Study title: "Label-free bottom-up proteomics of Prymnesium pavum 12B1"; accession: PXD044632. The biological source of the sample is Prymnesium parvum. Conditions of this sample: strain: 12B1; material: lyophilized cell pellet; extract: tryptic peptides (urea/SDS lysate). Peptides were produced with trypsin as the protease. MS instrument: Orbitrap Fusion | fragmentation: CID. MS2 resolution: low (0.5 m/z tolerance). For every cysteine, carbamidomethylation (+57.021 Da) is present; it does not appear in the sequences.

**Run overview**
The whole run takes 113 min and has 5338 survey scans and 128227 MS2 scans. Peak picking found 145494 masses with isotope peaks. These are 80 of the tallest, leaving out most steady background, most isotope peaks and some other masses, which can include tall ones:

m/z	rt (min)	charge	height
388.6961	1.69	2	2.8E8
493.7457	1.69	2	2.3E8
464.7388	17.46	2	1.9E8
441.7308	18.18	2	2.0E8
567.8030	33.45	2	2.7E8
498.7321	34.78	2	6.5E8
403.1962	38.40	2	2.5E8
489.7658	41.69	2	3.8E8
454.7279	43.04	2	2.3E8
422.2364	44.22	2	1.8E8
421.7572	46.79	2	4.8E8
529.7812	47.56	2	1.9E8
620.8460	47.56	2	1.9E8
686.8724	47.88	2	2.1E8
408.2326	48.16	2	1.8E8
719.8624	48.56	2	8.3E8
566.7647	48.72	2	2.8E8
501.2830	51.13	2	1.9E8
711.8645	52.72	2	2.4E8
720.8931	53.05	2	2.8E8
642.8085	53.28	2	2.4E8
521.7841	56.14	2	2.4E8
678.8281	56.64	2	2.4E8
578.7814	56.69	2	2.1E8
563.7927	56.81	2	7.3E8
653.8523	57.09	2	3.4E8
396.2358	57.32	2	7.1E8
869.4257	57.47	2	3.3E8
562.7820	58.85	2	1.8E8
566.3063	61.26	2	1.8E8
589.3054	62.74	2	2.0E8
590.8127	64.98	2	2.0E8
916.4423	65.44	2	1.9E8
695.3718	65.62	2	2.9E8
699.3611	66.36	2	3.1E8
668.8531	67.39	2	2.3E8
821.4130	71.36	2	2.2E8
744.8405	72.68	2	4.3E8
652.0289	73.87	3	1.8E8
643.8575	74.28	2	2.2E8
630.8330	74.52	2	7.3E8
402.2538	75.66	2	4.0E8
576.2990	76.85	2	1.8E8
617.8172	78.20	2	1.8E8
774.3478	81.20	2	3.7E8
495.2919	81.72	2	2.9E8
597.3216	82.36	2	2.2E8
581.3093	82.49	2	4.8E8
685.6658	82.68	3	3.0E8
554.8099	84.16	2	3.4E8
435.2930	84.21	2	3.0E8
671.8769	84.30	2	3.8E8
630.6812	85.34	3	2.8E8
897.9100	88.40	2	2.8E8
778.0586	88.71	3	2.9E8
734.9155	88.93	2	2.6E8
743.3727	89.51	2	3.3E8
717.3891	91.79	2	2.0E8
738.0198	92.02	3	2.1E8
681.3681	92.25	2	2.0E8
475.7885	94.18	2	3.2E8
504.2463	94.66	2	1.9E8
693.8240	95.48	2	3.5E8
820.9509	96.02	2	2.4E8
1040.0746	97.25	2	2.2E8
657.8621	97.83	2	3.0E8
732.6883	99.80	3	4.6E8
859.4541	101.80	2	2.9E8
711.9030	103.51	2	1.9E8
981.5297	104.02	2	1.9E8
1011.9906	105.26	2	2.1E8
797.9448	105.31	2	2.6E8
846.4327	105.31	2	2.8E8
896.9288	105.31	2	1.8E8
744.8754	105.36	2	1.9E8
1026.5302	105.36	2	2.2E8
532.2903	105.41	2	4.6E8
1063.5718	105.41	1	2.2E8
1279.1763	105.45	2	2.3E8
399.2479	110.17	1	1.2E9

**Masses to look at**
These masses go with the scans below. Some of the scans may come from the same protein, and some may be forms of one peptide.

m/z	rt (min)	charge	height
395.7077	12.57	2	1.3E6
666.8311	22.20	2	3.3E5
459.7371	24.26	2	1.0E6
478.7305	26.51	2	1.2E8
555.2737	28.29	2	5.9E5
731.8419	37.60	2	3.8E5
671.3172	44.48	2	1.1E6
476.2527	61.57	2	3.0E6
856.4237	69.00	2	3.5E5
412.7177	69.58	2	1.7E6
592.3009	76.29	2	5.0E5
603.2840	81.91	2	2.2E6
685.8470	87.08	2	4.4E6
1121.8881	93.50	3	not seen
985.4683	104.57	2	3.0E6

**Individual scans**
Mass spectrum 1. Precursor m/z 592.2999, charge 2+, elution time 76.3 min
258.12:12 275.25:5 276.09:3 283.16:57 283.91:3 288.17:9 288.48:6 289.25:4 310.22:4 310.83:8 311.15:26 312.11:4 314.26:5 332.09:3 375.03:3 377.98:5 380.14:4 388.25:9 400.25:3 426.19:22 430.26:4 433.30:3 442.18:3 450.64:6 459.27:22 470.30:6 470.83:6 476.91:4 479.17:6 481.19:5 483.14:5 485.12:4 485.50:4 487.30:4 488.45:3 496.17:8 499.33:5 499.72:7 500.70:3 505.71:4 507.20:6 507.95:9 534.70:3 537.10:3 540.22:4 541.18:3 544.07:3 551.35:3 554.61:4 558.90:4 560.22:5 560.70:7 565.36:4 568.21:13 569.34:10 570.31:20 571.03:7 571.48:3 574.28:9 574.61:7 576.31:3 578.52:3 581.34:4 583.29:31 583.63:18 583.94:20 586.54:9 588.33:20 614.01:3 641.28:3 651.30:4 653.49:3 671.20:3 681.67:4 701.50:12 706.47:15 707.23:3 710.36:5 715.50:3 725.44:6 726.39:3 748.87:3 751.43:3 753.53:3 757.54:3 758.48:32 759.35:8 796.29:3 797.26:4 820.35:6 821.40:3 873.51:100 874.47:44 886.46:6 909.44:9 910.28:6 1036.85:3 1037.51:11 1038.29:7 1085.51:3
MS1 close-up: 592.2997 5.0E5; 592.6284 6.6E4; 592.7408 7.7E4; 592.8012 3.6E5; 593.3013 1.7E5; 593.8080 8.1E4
ID: FYDGIEALQK
Confidence: 99%
Protein: G domain-containing protein (AB1Y20_005289, A0AB34J3V9)
Assignments: 873.51 -> y8, 283.16 -> a2, 874.47 -> y8 isotope, 758.48 -> y7, 583.29 -> precursor-H2O++, 311.15 -> b2, 459.27 -> y4, 426.19 -> b3, 588.33 -> y5, 570.31 -> y5-H2O, 701.50 -> y6, 258.12 -> y2-NH3, 1037.51 -> b9, 388.25 -> y3, 909.44 -> b8, 759.35 -> y7 isotope, 910.28 -> b8 isotope, 483.14 -> b4, 275.25 -> y2, 796.29 -> b7

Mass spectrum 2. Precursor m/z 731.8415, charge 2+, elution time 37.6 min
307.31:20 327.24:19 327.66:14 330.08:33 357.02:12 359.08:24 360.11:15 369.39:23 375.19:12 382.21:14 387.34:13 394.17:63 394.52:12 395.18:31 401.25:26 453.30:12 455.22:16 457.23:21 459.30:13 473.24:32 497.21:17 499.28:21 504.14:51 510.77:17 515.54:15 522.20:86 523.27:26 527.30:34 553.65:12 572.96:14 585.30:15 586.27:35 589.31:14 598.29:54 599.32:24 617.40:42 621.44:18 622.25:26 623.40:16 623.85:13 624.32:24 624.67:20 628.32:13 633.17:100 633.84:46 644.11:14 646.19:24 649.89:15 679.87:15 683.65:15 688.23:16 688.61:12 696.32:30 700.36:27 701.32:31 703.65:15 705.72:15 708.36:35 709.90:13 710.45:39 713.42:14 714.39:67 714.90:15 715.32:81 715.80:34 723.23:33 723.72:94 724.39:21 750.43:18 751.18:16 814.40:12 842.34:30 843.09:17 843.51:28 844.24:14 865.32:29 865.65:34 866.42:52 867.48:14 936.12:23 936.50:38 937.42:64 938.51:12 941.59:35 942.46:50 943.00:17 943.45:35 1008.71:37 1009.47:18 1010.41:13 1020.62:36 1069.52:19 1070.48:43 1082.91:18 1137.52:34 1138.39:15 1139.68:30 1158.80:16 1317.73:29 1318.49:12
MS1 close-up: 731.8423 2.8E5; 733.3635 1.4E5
ID: VVQEAADEVQSCK
Confidence: 99%
Protein: G domain-containing protein (AB1Y20_005289, A0AB34J3V9)
Assignments: 633.17 -> y11++, 522.20 -> y4, 394.17 -> y3, 598.29 -> b6, 936.50 -> y8, 941.59 -> b9, 865.65 -> y7, 527.30 -> b5, 723.23 -> precursor-H2O++, 842.34 -> b8, 696.32 -> b7-NH3, 523.27 -> y4 isotope, 599.32 -> b6 isotope, 499.28 -> a5, 307.31 -> y2, 327.24 -> b3, 1069.52 -> b10, 750.43 -> y6, 621.44 -> y5, 713.42 -> b7

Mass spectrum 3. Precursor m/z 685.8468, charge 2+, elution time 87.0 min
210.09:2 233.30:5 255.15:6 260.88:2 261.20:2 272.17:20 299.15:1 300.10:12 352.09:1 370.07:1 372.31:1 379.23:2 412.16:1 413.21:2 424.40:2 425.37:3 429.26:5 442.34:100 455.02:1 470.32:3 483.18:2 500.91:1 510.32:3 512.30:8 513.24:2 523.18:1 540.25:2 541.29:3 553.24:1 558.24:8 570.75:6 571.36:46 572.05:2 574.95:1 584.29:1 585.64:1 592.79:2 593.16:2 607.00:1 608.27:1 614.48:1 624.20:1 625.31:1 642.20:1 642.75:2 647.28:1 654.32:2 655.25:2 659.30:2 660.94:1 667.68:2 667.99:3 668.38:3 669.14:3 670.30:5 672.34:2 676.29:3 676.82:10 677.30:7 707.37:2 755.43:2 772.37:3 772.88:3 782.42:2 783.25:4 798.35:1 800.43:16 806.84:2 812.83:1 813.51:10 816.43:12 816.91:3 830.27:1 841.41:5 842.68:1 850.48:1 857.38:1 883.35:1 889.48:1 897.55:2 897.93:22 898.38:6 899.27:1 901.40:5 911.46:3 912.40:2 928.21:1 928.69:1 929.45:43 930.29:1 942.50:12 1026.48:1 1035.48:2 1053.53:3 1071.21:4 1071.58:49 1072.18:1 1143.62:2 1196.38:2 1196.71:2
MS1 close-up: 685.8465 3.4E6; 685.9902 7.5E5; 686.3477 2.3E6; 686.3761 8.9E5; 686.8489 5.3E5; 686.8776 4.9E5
ID: WIEEELEPGLR
Confidence: 99%
Protein: thermospermine synthase (AB1Y20_002426, A0AB34JAM2)
Assignments: 442.34 -> y4, 1071.58 -> y9, 571.36 -> y5, 929.45 -> b7, 272.17 -> a2, 800.43 -> b6, 942.50 -> y8, 300.10 -> b2, 676.82 -> precursor-H2O++, 813.51 -> y7, 558.24 -> b4, 429.26 -> b3, 670.30 -> b5-NH3, 541.29 -> b4-NH3, 425.37 -> y4-NH3, 911.46 -> b7-H2O, 1053.53 -> y9-H2O, 659.30 -> a5, 930.29 -> b7 isotope

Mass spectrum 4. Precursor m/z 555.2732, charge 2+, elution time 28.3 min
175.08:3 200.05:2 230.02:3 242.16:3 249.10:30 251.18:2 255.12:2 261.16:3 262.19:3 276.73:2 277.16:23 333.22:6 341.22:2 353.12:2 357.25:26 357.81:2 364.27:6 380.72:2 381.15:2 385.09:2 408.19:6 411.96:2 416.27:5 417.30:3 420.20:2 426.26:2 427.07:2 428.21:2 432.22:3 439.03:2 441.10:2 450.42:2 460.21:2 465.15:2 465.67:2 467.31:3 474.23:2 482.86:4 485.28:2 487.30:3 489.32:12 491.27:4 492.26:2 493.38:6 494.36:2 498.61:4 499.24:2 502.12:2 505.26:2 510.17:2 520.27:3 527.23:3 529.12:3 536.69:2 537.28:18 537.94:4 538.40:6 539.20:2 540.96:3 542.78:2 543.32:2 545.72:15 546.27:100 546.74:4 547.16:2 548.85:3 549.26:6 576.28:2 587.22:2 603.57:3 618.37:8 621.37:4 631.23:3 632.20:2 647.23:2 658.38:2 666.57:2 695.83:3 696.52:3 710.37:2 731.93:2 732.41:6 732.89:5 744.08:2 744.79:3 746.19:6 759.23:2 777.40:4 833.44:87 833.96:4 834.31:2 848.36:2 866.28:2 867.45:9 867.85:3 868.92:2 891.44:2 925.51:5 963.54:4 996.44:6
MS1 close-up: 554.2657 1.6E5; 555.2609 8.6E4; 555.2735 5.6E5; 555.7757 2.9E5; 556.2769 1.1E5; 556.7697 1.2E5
ID: LYSQEGVADK
Confidence: 99%
Protein: NAD(P)-binding domain-containing protein (AB1Y20_014988, A0AB34K189)
Assignments: 546.27 -> precursor-H2O++, 833.44 -> y8, 249.10 -> a2, 277.16 -> b2, 489.32 -> y5, 618.37 -> y6, 333.22 -> y3, 996.44 -> y9, 364.27 -> b3, 621.37 -> b5, 777.40 -> b7, 963.54 -> b9, 262.19 -> y2, 432.22 -> y4, 848.36 -> b8, 474.23 -> b4-H2O

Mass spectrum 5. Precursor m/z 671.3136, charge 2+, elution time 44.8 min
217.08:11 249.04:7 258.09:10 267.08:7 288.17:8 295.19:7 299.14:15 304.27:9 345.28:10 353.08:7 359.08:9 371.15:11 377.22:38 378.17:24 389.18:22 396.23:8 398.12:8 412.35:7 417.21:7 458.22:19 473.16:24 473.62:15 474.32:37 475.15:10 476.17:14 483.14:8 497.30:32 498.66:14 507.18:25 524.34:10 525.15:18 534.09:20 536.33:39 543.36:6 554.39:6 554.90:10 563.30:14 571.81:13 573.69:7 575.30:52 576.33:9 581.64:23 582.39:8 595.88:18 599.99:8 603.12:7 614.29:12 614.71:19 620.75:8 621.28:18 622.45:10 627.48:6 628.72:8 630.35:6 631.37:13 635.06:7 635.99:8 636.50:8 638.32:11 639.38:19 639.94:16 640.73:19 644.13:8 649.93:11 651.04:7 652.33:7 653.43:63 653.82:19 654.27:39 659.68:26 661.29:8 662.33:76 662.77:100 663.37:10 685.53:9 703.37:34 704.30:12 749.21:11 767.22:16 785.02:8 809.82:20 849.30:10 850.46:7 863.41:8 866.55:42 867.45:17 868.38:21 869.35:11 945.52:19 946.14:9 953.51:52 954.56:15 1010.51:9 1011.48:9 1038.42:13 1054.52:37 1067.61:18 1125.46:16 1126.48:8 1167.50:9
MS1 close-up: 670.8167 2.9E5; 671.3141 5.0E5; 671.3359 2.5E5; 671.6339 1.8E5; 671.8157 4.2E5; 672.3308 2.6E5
ID: TDATSYQTGLER
Confidence: 99%
Protein: NAD(P)-binding domain-containing protein (AB1Y20_014988, A0AB34K189)
Assignments: 662.77 -> precursor-H2O++, 953.51 -> y8, 575.30 -> y5, 866.55 -> y7, 474.32 -> y4, 1054.52 -> y9, 703.37 -> y6, 389.18 -> b4, 868.38 -> b8, 458.22 -> b5-H2O, 639.38 -> b6, 621.28 -> b6-H2O, 867.45 -> y7 isotope, 1125.46 -> y10, 954.56 -> y8 isotope, 476.17 -> b5, 563.30 -> y10++, 1038.42 -> b10, 704.30 -> y6 isotope, 371.15 -> b4-H2O, 217.08 -> b2, 869.35 -> b8 isotope, 475.15 -> y4 isotope, 304.27 -> y2, 1167.50 -> b11, 576.33 -> y5 isotope, 1010.51 -> a10, 288.17 -> b3, 620.75 -> y11++, 1126.48 -> y10 isotope, 417.21 -> y3

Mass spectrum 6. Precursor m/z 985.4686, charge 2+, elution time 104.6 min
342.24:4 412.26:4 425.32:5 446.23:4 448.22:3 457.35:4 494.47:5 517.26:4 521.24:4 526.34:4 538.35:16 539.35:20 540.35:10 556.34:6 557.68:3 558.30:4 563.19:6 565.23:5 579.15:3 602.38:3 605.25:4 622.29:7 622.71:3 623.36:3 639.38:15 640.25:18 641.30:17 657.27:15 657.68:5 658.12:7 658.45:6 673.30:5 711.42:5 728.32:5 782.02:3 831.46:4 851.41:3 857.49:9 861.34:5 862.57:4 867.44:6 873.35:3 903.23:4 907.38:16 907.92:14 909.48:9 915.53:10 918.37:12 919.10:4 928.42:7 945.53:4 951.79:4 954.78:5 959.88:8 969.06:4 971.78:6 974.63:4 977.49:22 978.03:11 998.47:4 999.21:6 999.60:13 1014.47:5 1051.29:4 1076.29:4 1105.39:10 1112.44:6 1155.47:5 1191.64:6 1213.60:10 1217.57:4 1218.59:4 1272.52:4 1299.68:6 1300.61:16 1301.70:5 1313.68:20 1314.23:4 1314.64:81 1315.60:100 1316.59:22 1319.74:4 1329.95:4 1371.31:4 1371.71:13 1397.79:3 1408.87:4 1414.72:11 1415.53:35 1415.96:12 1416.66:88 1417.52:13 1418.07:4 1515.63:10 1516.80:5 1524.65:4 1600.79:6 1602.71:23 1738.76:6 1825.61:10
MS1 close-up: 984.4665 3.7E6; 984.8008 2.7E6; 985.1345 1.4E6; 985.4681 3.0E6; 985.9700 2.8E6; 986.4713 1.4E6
ID: AANLSVTPIDDYFDDVSK
Confidence: 90%
Protein: RNA helicase (AB1Y20_014677, A0AB34IDK0)
Assignments: 539.35 -> b6-NH3, 1313.68 -> y11, 640.25 -> b7-NH3, 538.35 -> b6-H2O, 657.27 -> b7 or y11++, 639.38 -> b7-H2O, 1414.72 -> y12, 540.35 -> b6-NH3 isotope, 857.49 -> y15++, 563.19 -> y5, 1600.79 -> y14, 556.34 -> b6, 867.44 -> b9, 342.24 -> a4, 457.35 -> b5, 448.22 -> y4, 873.35 -> y7

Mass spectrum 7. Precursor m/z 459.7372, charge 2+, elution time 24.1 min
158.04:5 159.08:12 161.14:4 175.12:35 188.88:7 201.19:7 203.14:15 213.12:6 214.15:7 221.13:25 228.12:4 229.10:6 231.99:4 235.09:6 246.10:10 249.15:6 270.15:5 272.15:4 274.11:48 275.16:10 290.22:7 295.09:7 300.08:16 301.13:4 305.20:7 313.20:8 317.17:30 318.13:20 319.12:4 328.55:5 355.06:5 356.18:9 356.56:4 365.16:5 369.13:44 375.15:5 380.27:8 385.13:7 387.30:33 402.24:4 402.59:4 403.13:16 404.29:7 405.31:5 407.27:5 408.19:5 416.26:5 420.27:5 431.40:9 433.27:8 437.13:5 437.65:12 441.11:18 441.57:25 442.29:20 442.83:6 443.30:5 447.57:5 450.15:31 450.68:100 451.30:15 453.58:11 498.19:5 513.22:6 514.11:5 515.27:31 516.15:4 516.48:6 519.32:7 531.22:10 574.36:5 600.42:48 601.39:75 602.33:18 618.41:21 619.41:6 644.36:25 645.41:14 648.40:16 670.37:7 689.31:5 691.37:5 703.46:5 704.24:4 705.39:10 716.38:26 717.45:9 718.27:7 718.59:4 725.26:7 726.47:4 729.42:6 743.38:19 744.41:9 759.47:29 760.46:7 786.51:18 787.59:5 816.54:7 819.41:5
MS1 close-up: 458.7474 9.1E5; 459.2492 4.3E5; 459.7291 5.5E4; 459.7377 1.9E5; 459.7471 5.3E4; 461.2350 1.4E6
ID: TGDEQLVR picked at isotope +1
Confidence: 99%
Protein: RNA helicase (AB1Y20_014677, A0AB34IDK0)
Assignments: 274.11 -> b3 or y2, 175.12 -> y1, 387.30 -> y3, 450.15 -> precursor-H2O++, 515.27 -> y4, 759.47 -> y6, 644.36 -> y5, 743.38 -> b7, 403.13 -> b4, 159.08 -> b2, 246.10 -> a3, 531.22 -> b5, 744.41 -> b7 isotope, 380.27 -> y6++, 385.13 -> b4-H2O, 760.46 -> y6 isotope, 513.22 -> b5-H2O, 516.15 -> y4 isotope

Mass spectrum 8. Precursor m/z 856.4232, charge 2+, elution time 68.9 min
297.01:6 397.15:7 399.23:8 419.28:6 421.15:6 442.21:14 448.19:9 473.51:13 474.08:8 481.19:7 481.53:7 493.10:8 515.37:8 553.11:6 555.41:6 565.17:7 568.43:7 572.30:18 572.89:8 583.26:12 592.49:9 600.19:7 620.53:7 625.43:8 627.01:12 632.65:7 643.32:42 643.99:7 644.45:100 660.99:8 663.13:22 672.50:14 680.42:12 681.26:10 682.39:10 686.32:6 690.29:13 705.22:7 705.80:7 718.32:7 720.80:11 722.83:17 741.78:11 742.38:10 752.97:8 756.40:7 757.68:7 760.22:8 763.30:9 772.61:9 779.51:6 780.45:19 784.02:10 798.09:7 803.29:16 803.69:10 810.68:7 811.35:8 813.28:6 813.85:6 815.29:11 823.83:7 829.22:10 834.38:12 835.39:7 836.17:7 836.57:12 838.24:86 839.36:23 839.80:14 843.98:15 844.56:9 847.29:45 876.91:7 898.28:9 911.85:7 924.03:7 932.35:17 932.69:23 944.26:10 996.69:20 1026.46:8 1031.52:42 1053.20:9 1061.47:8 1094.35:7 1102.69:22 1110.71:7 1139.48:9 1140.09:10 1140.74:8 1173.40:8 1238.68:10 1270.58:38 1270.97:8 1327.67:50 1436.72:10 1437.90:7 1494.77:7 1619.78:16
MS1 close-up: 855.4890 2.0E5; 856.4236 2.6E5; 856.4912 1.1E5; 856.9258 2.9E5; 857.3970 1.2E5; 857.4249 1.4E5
ID: EAALGPAAVELNQGDEK
Confidence: 99%
Protein: NAD(P)-binding domain-containing protein (AB1Y20_014988, A0AB34K189)
Assignments: 1327.67 -> y13, 847.29 -> precursor-H2O++, 1031.52 -> y9, 1270.58 -> y12, 780.45 -> b9, 932.35 -> y8, 803.29 -> y7, 442.21 -> b5, 690.29 -> y6, 627.01 -> y12-H2O++, 720.80 -> y14++, 1436.72 -> b15, 448.19 -> y4, 1437.90 -> b15 isotope, 1494.77 -> y15-NH3, 756.40 -> y15++

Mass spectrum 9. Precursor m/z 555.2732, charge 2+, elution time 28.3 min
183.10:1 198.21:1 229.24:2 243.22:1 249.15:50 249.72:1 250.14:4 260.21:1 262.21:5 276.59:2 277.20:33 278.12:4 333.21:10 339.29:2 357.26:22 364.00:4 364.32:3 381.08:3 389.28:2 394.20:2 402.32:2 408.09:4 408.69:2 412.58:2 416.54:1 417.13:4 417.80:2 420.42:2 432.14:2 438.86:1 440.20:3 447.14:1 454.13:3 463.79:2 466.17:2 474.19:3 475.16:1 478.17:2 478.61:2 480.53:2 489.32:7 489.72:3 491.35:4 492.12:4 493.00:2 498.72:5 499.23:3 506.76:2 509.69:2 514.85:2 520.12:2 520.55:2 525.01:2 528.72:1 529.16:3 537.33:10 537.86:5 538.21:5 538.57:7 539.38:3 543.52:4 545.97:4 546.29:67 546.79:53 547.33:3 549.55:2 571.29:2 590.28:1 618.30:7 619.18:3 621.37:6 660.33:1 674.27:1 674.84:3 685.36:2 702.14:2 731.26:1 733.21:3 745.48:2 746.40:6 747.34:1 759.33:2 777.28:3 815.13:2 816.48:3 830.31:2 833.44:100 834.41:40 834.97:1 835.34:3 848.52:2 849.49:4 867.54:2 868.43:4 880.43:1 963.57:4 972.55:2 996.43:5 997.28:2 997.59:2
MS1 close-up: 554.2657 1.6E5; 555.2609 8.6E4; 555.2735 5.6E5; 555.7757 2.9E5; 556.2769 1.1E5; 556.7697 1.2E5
The same precursor as scan 4 and at about the same time. Shared peaks include scan 4's b8, b9, y2, y3, y5, y6, y8 and y9.
ID: LYSQEGVADK
Confidence: 99%
Protein: NAD(P)-binding domain-containing protein (AB1Y20_014988, A0AB34K189)
Assignments: 833.44 -> y8, 546.29 -> precursor-H2O++, 249.15 -> a2, 834.41 -> y8 isotope, 277.20 -> b2, 333.21 -> y3, 618.30 -> y6, 489.32 -> y5, 746.40 -> y7, 621.37 -> b5, 262.21 -> y2, 498.72 -> y9++, 996.43 -> y9, 963.57 -> b9, 364.32 -> b3, 474.19 -> b4-H2O, 816.48 -> y8-NH3, 619.18 -> y6 isotope, 848.52 -> b8, 997.28 -> y9 isotope, 747.34 -> y7 isotope

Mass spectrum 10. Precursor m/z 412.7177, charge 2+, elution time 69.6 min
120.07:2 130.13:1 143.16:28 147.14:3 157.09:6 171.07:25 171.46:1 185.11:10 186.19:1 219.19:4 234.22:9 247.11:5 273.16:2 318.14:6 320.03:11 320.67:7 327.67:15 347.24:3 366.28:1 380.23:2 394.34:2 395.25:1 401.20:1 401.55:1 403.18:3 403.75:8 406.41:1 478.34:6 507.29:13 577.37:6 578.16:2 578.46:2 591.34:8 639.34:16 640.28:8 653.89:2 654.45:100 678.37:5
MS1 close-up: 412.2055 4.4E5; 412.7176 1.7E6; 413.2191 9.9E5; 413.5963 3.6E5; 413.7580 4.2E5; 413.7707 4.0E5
ID: GLFCLSK
Confidence: 99%
Protein: thermospermine synthase (AB1Y20_002426, A0AB34JAM2)
Assignments: 654.45 -> y5, 143.16 -> a2, 171.07 -> b2, 327.67 -> y5++, 507.29 -> y4, 234.22 -> y2, 403.75 -> precursor-H2O++, 591.34 -> b5, 318.14 -> b3, 478.34 -> b4, 678.37 -> b6, 347.24 -> y3, 147.14 -> y1, 120.07 -> imm F

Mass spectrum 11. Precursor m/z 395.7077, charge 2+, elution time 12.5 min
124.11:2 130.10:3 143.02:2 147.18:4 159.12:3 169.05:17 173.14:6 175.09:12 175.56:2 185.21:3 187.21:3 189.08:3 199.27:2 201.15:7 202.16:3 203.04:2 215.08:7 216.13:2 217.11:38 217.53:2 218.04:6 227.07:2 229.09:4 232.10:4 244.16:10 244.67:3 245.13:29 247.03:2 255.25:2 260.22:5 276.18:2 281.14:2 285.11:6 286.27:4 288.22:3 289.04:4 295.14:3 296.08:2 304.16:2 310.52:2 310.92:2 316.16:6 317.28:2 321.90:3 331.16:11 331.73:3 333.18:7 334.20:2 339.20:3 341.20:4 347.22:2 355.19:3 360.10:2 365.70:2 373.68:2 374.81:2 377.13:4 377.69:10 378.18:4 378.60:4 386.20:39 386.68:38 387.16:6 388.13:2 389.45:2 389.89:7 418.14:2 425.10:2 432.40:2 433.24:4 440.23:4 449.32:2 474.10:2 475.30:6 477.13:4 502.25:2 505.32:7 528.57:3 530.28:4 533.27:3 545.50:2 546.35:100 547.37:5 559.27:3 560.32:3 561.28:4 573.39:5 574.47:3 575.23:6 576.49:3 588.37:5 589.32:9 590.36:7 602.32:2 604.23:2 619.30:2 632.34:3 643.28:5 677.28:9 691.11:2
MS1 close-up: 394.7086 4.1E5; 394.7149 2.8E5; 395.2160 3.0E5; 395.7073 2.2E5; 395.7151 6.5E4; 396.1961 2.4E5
ID: IMAGEAAK
Confidence: 99%
Protein: RNA helicase (AB1Y20_014677, A0AB34IDK0)
Assignments: 546.35 -> y6, 386.68 -> precursor-H2O++, 217.11 -> a2, 245.13 -> b2, 677.28 -> y7, 316.16 -> b3, 475.30 -> y5, 547.37 -> y6 isotope, 147.18 -> y1, 355.19 -> b4-H2O, 288.22 -> a3, 130.10 -> y1-NH3, 502.25 -> b5

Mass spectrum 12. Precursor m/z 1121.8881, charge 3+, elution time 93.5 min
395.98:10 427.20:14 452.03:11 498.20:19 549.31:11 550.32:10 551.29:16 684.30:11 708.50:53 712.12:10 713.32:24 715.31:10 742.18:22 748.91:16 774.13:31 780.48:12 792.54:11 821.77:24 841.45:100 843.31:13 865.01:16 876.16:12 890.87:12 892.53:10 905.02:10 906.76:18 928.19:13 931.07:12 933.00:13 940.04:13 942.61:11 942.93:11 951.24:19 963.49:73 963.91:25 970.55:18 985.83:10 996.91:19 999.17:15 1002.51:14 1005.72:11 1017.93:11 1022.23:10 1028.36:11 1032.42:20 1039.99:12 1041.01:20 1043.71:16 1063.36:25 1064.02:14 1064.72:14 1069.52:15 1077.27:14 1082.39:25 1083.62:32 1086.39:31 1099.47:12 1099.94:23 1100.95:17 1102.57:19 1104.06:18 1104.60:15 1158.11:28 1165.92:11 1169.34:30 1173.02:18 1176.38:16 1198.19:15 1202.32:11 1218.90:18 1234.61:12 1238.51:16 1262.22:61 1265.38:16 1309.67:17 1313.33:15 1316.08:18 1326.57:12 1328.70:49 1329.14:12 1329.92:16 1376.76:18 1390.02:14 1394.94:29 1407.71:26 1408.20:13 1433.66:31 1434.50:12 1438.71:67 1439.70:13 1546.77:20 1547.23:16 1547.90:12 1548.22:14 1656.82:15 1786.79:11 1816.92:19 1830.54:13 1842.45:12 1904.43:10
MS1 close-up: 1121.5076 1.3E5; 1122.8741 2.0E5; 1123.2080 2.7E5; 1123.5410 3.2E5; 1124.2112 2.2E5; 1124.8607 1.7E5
ID: REVDLVEPDAGQEPPPQVEEEAQLPLPEPR
Confidence: 90%
Protein: Ribosomal RNA small subunit methyltransferase NEP1 (AB1Y20_000312, A0AB34K9R3)
Assignments: 841.45 -> b7, 963.49 -> y17++, 1438.71 -> b13, 1262.22 -> y23++, 708.50 -> y6, 1328.70 -> b24++, 1433.66 -> b26++, 1407.71 -> y12, 1546.77 -> b28++, 498.20 -> y4, 1309.67 -> b12, 1043.71 -> b19++, 1439.70 -> b13 isotope, 1326.57 -> y24++, 1028.36 -> y18++

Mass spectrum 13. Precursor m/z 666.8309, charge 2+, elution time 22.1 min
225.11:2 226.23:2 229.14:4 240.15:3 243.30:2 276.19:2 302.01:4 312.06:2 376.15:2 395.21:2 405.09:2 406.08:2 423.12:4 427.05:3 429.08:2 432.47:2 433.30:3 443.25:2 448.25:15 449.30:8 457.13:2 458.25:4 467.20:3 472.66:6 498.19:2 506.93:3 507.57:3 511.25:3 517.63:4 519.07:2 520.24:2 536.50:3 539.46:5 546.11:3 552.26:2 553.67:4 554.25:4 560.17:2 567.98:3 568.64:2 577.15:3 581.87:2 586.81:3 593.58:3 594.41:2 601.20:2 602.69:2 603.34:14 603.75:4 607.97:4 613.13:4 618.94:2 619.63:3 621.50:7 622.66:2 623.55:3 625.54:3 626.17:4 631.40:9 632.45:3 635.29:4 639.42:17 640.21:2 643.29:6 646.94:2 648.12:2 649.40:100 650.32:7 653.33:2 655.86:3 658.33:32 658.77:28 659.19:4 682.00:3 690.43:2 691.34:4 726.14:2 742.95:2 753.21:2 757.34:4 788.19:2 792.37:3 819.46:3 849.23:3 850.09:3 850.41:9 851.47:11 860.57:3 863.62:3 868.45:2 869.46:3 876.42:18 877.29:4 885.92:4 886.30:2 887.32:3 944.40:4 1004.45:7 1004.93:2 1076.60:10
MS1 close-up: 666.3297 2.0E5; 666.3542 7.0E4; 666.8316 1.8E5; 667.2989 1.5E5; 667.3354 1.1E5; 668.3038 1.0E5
ID: no peptide assigned

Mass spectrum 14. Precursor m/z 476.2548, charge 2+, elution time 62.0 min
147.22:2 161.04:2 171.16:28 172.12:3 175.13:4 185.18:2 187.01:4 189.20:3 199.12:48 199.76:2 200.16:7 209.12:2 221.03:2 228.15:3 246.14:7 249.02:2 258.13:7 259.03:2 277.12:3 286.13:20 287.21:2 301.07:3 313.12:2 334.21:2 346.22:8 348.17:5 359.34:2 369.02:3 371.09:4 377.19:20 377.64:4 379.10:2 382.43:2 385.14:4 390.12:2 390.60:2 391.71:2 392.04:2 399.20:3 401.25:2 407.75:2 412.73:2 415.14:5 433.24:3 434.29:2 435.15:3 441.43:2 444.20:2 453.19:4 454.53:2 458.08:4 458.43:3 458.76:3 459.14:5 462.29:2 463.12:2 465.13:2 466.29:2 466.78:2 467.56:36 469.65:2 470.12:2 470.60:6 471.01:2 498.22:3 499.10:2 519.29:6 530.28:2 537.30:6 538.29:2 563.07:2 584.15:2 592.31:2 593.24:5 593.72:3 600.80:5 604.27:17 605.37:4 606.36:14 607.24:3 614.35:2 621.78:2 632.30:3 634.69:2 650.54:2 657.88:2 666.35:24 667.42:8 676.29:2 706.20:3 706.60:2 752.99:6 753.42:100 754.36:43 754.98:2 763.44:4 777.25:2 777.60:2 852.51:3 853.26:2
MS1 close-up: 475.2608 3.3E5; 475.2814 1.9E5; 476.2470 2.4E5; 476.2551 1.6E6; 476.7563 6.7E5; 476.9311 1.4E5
ID: VVFSCLAR
Confidence: 99%
Protein: RNA helicase (AB1Y20_014677, A0AB34IDK0)
Assignments: 753.42 -> y6, 199.12 -> b2, 754.36 -> y6 isotope, 467.56 -> precursor-H2O++, 171.16 -> a2, 377.19 -> y6++, 606.36 -> y5, 346.22 -> b3, 246.14 -> y2, 519.29 -> y4, 593.24 -> b5, 175.13 -> y1, 607.24 -> y5 isotope, 228.15 -> y2-H2O, 433.24 -> b4, 852.51 -> y7, 359.34 -> y3

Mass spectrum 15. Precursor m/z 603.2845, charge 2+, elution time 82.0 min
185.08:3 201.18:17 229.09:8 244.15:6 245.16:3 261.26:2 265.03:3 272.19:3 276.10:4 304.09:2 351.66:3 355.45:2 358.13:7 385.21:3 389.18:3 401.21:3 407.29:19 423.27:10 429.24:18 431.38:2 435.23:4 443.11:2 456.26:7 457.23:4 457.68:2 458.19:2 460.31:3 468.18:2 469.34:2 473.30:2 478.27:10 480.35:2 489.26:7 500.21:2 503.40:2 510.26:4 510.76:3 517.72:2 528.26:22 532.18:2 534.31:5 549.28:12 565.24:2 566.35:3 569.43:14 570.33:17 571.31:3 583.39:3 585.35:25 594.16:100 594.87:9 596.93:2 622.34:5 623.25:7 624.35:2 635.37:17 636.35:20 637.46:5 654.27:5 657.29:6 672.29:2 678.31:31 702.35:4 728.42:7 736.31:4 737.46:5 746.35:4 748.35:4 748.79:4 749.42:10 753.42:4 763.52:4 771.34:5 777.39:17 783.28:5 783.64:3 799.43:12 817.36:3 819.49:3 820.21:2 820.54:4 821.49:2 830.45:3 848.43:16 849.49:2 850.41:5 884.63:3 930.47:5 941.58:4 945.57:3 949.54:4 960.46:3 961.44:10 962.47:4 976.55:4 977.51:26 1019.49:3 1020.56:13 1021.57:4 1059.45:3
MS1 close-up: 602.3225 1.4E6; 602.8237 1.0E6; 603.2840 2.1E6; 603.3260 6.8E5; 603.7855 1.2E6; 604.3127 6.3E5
ID: DIEAVEAAMEK
Confidence: 99%
Protein: RNA helicase (AB1Y20_014677, A0AB34IDK0)
Assignments: 594.16 -> precursor-H2O++, 678.31 -> y6, 977.51 -> y9, 528.26 -> b5, 407.29 -> y3, 429.24 -> b4, 777.39 -> y7, 201.18 -> a2, 848.43 -> y8, 799.43 -> b8, 549.28 -> y5, 478.27 -> y4, 229.09 -> b2, 728.42 -> b7, 358.13 -> b3, 657.29 -> b6, 930.47 -> b9, 276.10 -> y2, 510.26 -> b5-H2O, 830.45 -> y8-H2O, 1059.45 -> b10, 960.46 -> y9-NH3, 401.21 -> a4, 849.49 -> y8 isotope

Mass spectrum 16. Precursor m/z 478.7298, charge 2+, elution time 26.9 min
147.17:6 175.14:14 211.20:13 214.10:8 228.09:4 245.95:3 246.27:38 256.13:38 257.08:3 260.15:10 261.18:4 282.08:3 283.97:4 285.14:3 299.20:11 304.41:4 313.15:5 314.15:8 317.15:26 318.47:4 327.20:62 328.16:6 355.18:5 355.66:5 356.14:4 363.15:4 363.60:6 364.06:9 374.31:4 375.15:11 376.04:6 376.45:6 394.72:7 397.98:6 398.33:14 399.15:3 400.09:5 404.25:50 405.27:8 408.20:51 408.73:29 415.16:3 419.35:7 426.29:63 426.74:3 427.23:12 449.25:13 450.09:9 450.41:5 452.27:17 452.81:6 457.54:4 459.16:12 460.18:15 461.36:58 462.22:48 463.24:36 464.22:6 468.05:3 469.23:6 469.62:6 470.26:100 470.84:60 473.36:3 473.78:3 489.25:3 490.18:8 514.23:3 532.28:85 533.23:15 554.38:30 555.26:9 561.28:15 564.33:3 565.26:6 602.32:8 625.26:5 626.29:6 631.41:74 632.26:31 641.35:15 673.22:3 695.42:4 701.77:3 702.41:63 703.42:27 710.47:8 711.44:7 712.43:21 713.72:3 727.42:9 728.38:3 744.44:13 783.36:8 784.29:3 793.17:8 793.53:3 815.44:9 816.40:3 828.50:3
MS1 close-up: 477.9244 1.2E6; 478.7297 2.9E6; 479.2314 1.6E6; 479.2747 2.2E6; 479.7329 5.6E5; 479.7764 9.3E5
ID: unidentified

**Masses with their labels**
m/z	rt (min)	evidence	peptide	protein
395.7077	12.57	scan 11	IMAGEAAK	RNA helicase (A0AB34IDK0)
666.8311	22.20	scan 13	unassigned	-
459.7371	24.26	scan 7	TGDEQLVR picked at isotope +1	RNA helicase (A0AB34IDK0)
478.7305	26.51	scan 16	unassigned	-
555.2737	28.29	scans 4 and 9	LYSQEGVADK	NAD(P)-binding domain-containing protein (A0AB34K189)
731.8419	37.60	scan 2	VVQEAADEVQSCK	G domain-containing protein (A0AB34J3V9)
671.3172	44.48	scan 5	TDATSYQTGLER	NAD(P)-binding domain-containing protein (A0AB34K189)
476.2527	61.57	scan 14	VVFSCLAR	RNA helicase (A0AB34IDK0)
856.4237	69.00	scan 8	EAALGPAAVELNQGDEK	NAD(P)-binding domain-containing protein (A0AB34K189)
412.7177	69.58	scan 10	GLFCLSK	thermospermine synthase (A0AB34JAM2)
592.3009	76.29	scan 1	FYDGIEALQK	G domain-containing protein (A0AB34J3V9)
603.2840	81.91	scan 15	DIEAVEAAMEK	RNA helicase (A0AB34IDK0)
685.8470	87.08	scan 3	WIEEELEPGLR	thermospermine synthase (A0AB34JAM2)
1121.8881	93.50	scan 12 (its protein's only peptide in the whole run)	REVDLVEPDAGQEPPPQVEEEAQLPLPEPR	Ribosomal RNA small subunit methyltransferase NEP1 (A0AB34K9R3) (rests on one peptide)
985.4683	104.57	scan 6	AANLSVTPIDDYFDDVSK	RNA helicase (A0AB34IDK0)

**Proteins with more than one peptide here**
- Scans 1 and 2: 2 peptides of G domain-containing protein (AB1Y20_005289, A0AB34J3V9). These scans cover residues 599-611 and 664-673 of its 736 residues.
- Scans 3 and 10: 2 peptides of thermospermine synthase (AB1Y20_002426, A0AB34JAM2). These scans cover residues 4-14 and 272-278 of its 311 residues.
- Scans 4, 5, 8 and 9: 3 peptides of NAD(P)-binding domain-containing protein (AB1Y20_014988, A0AB34K189). These scans cover residues 224-233, 248-264 and 319-330 of its 350 residues.
- Scans 6, 7, 11, 14 and 15: 5 peptides of RNA helicase (AB1Y20_014677, A0AB34IDK0). These scans cover residues 161-168, 350-357, 609-626, 646-653 and 718-728 of its 954 residues.